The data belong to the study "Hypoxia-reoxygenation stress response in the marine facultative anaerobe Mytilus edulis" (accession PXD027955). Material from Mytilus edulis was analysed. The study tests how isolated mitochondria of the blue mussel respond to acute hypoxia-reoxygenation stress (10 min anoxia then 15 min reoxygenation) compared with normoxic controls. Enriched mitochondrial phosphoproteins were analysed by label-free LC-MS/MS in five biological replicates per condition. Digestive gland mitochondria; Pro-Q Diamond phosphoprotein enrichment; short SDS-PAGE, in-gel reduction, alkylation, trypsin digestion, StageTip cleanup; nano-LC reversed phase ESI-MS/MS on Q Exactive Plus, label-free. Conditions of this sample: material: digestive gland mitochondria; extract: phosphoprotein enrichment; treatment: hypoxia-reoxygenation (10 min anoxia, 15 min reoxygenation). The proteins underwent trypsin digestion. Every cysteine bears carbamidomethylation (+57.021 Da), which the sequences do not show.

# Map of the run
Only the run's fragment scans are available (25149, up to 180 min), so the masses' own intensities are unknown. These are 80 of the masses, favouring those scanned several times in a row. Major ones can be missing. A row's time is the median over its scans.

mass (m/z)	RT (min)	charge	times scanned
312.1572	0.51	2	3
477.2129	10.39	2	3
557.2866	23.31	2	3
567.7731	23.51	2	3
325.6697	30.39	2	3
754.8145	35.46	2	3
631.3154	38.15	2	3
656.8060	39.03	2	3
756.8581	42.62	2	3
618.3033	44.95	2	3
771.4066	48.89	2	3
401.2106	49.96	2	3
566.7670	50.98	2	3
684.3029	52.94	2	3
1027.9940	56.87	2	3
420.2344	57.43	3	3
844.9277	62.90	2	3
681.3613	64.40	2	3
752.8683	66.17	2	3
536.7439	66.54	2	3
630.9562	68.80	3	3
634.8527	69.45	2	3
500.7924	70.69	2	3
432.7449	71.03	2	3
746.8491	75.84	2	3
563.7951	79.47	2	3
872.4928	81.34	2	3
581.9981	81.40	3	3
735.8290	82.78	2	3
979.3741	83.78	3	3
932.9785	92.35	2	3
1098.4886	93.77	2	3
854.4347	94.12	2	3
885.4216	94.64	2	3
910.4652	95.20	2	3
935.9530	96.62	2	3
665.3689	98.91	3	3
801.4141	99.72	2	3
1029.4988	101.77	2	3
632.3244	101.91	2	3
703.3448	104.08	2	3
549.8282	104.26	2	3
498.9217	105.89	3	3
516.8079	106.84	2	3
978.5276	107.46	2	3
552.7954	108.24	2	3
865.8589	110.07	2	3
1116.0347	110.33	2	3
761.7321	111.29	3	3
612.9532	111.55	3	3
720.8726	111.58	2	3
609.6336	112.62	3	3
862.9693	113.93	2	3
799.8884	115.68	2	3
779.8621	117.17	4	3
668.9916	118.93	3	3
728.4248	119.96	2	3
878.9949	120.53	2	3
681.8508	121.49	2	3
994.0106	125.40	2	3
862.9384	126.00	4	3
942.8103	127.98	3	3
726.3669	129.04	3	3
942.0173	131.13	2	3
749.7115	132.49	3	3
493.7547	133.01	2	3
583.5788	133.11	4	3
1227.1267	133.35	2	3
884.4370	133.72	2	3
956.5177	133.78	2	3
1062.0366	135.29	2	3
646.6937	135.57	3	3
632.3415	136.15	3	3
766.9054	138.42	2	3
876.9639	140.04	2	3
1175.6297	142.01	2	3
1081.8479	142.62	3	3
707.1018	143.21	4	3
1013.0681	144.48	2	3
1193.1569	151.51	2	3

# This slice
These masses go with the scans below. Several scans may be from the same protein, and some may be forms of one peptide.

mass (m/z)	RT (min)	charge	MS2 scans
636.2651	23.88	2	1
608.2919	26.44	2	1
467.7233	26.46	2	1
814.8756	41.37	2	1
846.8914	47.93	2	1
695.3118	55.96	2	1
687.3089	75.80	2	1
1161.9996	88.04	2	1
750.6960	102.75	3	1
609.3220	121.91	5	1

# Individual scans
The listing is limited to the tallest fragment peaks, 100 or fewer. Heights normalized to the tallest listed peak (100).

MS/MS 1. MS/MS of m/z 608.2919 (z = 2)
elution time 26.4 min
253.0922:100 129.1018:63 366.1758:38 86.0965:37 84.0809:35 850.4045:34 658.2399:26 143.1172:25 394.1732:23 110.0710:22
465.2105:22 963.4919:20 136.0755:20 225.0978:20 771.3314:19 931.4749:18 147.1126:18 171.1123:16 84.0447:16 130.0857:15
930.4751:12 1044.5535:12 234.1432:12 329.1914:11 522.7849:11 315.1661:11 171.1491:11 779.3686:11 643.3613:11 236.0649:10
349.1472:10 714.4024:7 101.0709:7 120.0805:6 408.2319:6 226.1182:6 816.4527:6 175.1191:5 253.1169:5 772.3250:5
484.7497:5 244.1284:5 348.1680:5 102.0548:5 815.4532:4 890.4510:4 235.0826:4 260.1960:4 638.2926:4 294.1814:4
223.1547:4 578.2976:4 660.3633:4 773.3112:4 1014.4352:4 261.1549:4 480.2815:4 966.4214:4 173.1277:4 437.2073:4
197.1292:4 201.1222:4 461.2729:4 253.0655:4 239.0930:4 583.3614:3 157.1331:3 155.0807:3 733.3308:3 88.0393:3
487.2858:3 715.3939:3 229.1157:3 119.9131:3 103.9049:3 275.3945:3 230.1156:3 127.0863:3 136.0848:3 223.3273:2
Ions assigned:
mz,ion
84.0809,imm. K-NH3
86.0965,imm. L/I
88.0393,a1
110.0710,imm. H
129.1018,y1-H2O
130.0857,y1-NH3
147.1126,y1
225.0978,a2
234.1432,y2
235.0826,b2-H2O
253.0922,b2
315.1661,internal-SNI
348.1680,b3-H2O
366.1758,b3
394.1732,y3
437.2073,b4
465.2105,y4
578.2976,y5
638.2926,b6
779.3686,y7
850.4045,y8
963.4919,y9
Ranked matches:
#1 DHLASNIACSK (confidence 99%)

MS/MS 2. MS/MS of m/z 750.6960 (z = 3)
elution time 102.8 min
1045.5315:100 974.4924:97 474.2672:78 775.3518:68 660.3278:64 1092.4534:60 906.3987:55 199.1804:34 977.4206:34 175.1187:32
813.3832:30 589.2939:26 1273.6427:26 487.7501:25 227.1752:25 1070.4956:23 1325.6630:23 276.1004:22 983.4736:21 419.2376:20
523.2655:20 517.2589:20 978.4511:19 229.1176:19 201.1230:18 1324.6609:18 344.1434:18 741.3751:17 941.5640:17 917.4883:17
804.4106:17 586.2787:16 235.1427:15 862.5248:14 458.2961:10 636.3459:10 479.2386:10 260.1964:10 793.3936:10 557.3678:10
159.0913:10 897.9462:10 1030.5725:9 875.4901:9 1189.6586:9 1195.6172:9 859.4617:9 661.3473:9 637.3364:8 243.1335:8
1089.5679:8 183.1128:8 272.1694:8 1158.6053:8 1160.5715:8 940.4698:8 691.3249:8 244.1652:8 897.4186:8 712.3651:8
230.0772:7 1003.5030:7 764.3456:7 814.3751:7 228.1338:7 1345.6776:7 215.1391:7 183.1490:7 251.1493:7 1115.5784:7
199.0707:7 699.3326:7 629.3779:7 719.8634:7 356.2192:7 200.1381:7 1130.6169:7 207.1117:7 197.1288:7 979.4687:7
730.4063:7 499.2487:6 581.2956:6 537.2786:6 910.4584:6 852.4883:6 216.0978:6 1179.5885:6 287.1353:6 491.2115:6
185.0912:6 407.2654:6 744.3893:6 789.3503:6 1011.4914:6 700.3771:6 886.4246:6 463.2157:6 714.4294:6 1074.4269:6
Ions assigned:
mz,ion
175.1187,y1
197.1288,internal-LT-H2O
201.1230,internal-ID-CO
215.1391,internal-LT
229.1176,internal-ID
235.1427,a2
243.1335,internal-IE
287.1353,y2-NH3
419.2376,b3
474.2672,y4
479.2386,b8-NH3++
487.7501,b8++
523.2655,b9++
589.2939,y5
629.3779,b5
637.3364,b11++
660.3278,y6
775.3518,y7
859.4617,b7
906.3987,y8
974.4924,b8
977.4206,y9
1045.5315,b9
1092.4534,y10
1130.6169,a10
1158.6053,b10
1273.6427,b11
Ranked matches:
#1 YVRPLTEDAIDAMDADGIER (confidence 99%)

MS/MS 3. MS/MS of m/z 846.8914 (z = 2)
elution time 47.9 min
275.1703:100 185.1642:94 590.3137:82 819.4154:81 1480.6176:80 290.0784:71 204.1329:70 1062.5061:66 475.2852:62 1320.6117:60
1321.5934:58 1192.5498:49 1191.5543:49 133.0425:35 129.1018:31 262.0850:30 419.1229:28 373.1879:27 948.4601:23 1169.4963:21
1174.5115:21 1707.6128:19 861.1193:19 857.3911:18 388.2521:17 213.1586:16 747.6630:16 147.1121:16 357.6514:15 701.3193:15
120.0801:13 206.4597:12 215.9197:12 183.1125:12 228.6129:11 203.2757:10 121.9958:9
Ions assigned:
mz,ion
129.1018,y1-H2O
133.0425,imm. C(cam)
147.1121,y1
185.1642,a2
204.1329,y2
213.1586,b2
262.0850,internal-CE-CO
275.1703,y3
290.0784,internal-CE
373.1879,b3
388.2521,y4
419.1229,internal-CEE
475.2852,y5
590.3137,y6
819.4154,y8
948.4601,y9
1062.5061,y10
1174.5115,y11-NH3
1191.5543,y11
1192.5498,y11 isotope
1480.6176,y13
Ranked matches:
#1 VICEENETQDSIAGK (confidence 99%)

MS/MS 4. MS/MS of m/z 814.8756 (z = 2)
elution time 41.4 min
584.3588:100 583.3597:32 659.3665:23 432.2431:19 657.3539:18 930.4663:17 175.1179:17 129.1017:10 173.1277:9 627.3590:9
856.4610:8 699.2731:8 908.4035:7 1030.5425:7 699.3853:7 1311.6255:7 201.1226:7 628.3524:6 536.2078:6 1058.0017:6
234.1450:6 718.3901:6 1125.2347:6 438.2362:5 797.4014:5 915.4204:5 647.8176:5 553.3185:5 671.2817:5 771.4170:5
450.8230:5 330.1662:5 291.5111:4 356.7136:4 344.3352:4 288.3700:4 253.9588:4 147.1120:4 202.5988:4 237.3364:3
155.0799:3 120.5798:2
Ions assigned:
mz,ion
129.1017,y1-H2O
147.1120,y1
155.0799,b2-CH4SO
234.1450,y2
432.2431,y4
536.2078,b5-CH4SO
657.3539,y7
671.2817,a6
699.2731,b6
930.4663,y9
Ranked matches:
#1 M[Oxidation]ADEHVCIGPAPTSK (confidence 90%)

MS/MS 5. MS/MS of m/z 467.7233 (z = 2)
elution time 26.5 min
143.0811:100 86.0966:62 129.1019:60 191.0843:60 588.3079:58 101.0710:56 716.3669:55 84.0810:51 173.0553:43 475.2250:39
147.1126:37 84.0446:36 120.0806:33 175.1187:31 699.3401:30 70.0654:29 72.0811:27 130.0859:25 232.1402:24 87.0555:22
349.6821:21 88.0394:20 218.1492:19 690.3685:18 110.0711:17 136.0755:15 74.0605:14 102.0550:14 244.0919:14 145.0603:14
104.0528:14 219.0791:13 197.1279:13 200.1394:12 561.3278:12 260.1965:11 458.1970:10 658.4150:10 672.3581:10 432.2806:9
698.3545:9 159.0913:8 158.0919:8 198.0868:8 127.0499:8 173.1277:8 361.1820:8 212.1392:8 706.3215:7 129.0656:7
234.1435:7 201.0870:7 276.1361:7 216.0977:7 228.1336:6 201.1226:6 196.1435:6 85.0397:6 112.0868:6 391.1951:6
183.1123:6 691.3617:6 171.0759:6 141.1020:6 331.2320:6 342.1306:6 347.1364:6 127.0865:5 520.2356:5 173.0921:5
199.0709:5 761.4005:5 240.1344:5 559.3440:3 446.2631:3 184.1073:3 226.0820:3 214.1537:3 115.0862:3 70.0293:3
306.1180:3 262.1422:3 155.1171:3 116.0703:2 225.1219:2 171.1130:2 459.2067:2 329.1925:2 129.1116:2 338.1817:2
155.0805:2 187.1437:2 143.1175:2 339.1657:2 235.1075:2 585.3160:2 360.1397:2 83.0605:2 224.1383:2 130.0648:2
Ions assigned:
mz,ion
84.0446,imm. E-H2O
86.0966,imm. L/I
87.0555,imm. N
101.0710,imm. Q
102.0550,imm. E
104.0528,imm. M
112.0868,imm. R-NH3
129.1116,imm. R
158.0919,y1-NH3
175.1187,y1
191.0843,a2
219.0791,b2
232.1402,y2
347.1364,b3
349.6821,y6-H2O++
361.1820,y3
458.1970,y4-NH3
459.2067,p-NH3++
475.2250,y4
588.3079,y5
698.3545,y6-H2O
699.3401,y6-NH3
716.3669,y6
Ranked matches:
#1 SMQLNEGR (confidence 99%)

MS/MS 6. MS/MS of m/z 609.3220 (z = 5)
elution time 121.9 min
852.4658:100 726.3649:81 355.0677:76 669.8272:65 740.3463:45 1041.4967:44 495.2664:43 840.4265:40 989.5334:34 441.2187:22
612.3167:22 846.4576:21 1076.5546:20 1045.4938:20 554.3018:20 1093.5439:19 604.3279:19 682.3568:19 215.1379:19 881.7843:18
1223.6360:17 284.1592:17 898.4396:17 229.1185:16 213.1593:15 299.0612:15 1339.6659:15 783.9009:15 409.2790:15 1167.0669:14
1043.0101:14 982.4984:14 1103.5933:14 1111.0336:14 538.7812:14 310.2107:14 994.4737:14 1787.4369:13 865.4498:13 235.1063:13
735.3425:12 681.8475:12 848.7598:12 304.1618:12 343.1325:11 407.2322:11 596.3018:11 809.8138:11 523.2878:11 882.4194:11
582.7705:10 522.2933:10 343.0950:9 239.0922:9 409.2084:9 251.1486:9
Ions assigned:
mz,ion
213.1593,internal-VL
215.1379,b2
229.1185,internal-EV
235.1063,internal-FS
251.1486,internal-IH
284.1592,b3-H2O
304.1618,y2
310.2107,internal-PVL
409.2790,internal-PVLV
441.2187,y3
495.2664,y8++
538.7812,y9++
554.3018,y4
612.3167,y10++
669.8272,y11++
682.3568,y5
726.3649,y12++
740.3463,y19+++
840.4265,y14++
848.7598,y22+++
852.4658,y7
881.7843,y23+++
989.5334,y8
1041.4967,y18++
1076.5546,y9
1223.6360,y10
Ranked matches:
#1 ITSPVLVIHGTEDEVIDFSHGLQIHER with an M+1 precursor (confidence 99%)

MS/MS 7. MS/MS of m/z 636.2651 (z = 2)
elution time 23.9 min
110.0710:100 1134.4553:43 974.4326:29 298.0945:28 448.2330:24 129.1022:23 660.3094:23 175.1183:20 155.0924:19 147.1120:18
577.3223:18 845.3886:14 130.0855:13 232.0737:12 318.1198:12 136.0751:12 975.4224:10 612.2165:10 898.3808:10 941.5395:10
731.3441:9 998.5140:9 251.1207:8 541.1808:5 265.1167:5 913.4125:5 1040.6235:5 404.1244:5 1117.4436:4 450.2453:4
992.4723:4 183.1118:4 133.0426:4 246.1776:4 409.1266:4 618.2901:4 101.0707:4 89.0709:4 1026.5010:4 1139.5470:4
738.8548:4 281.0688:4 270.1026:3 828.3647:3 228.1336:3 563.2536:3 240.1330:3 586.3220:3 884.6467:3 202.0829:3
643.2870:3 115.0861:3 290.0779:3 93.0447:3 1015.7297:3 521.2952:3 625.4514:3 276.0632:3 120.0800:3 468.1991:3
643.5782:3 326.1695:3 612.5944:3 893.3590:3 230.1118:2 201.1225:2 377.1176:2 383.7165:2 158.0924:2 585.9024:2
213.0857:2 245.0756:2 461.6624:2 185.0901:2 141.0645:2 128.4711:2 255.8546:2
Ions assigned:
mz,ion
110.0710,imm. H
133.0426,imm. C(cam)
158.0924,y1-NH3
175.1183,y1
185.0901,internal-PD-CO
213.0857,internal-PD
270.1026,a2
290.0779,internal-CE
298.0945,b2
318.1198,y2-NH3
326.1695,internal-PDI
404.1244,internal-CEN
409.1266,b3-H2O
448.2330,y3
541.1808,b4
563.2536,y4
612.2165,b5
643.2870,y5-NH3
660.3094,y5
731.3441,y6
828.3647,y7-NH3
845.3886,y7
974.4326,y8
1117.4436,y9-NH3
1134.4553,y9
Ranked matches:
#1 HCENAPDICR (confidence 99%)

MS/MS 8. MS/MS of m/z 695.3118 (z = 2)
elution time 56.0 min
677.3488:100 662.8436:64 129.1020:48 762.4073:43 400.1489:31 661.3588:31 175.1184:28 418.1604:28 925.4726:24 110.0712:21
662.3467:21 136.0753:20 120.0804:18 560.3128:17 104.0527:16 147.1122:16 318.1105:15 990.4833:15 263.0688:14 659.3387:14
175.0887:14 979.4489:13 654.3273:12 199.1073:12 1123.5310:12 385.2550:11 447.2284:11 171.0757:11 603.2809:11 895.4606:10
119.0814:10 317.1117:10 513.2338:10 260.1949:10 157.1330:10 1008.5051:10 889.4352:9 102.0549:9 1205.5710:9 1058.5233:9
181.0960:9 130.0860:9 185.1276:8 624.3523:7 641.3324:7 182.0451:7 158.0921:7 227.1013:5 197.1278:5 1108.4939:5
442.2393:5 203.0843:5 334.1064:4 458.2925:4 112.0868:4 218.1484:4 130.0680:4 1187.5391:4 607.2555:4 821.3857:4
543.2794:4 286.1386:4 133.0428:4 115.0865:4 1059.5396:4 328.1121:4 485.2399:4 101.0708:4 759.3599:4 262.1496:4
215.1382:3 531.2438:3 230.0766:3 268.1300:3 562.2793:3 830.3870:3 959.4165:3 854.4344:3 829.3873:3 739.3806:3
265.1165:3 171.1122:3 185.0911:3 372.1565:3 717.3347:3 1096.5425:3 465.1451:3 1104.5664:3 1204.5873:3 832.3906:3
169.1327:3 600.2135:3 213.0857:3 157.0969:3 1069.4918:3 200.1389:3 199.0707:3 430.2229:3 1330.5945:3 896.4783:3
Ions assigned:
mz,ion
104.0527,imm. M
112.0868,imm. R-NH3
136.0753,imm. Y
158.0921,y1-NH3
175.0887,a2
175.1184,y1
203.0843,b2
262.1496,y2
318.1105,b3
334.1064,internal-ADM[Oxidation]
447.2284,y4
465.1451,b4
560.3128,y5
661.3588,y6
762.4073,y7
925.4726,y8
1008.5051,y9-CH4SO
1123.5310,y10-CH4SO
1187.5391,y10
Ranked matches:
#1 MADM[Oxidation]YTTLNASR (confidence 99%)

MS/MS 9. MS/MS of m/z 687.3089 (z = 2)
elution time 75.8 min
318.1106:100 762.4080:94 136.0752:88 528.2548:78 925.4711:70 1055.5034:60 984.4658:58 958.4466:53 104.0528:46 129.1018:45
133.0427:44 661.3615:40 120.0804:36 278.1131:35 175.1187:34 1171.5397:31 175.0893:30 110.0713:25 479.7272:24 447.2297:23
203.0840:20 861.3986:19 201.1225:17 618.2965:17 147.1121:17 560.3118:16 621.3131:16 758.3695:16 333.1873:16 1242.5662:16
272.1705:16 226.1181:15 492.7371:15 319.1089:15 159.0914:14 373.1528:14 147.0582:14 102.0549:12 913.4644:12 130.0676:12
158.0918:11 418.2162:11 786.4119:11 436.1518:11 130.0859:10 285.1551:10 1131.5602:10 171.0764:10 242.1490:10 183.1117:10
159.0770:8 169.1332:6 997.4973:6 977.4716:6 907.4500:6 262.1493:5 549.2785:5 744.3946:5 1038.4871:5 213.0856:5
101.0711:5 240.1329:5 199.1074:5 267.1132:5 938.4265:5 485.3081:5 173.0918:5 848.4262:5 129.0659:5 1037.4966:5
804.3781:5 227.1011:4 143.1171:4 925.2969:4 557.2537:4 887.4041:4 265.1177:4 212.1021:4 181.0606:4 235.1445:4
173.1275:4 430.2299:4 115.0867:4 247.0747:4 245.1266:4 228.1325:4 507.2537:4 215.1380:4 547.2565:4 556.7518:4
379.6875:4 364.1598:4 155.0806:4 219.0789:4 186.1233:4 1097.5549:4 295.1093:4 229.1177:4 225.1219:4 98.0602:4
Relative to scan 8, the neutral mass is about 16.01 Da lighter. Shared peaks include that scan's b3, y1, y2, y4, y5, y6, y7 and y8. Moved by the same mass: that scan's y10 to 1171.5397.
Ions assigned:
mz,ion
104.0528,imm. M
136.0752,imm. Y
158.0918,y1-NH3
175.0893,a2
175.1187,y1
203.0840,b2
245.1266,y2-NH3
262.1493,y2
318.1106,b3
333.1873,y3
430.2299,internal-TTLN
447.2297,y4
560.3118,y5
661.3615,y6
744.3946,y7-H2O
762.4080,y7
925.4711,y8
1171.5397,y10
1242.5662,y11
Ranked matches:
#1 MADMYTTLNASR (confidence 90%)

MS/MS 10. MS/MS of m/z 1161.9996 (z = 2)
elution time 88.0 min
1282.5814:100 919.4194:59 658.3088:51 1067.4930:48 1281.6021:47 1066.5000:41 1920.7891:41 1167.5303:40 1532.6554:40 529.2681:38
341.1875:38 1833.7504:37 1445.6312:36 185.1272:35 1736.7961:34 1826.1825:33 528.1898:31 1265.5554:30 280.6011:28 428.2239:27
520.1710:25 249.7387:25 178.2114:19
Ions assigned:
mz,ion
185.1272,b2
341.1875,y3
428.2239,y4
529.2681,y5
658.3088,y6
919.4194,y8
1066.5000,y9
1167.5303,y10
1265.5554,y11-NH3
1282.5814,y11
1445.6312,y12
1532.6554,y13
1833.7504,y16
1920.7891,y17
Ranked matches:
#1 AIMSSGDESYN[Deamidated]TFFNETSHGK (confidence 98%)

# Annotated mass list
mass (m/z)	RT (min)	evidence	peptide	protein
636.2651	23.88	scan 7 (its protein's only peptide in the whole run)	HCENAPDICR	EGF-like domain-containing protein (A0A8S3Q874) (rests on one peptide)
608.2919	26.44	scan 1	DHLASNIACSK	Ferrochelatase (A0A8S3SDX5)
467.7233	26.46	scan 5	SMQLNEGR	Phosphoinositide phospholipase C (A0A8S3UCE1)
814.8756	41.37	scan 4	M[Oxidation]ADEHVCIGPAPTSK	propionyl-CoA carboxylase (A0A8S3R5Q7)
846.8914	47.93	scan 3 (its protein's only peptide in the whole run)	VICEENETQDSIAGK	Threonine synthase-like 1 (A0A8S3QFT9) (rests on one peptide)
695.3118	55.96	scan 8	MADM[Oxidation]YTTLNASR	Isovaleryl-CoA dehydrogenase, mitochondrial (A0A8S3S9V9)
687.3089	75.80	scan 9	MADMYTTLNASR	Isovaleryl-CoA dehydrogenase, mitochondrial (A0A8S3S9V9)
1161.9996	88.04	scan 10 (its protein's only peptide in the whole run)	AIMSSGDESYN[Deamidated]TFFNETSHGK	TUBA (A0A8S3SH29) (rests on one peptide)
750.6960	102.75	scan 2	YVRPLTEDAIDAMDADGIER	Ferrochelatase (A0A8S3SDX5)
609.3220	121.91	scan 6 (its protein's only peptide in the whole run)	ITSPVLVIHGTEDEVIDFSHGLQIHER with an M+1 precursor	Protein ABHD13 (A0A8S3U7F4) (rests on one peptide)

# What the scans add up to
- Scans 1 and 2: 2 peptides of Ferrochelatase (MEDL_32829, A0A8S3SDX5). These scans cover residues 93-112 and 315-325 of its 368 residues.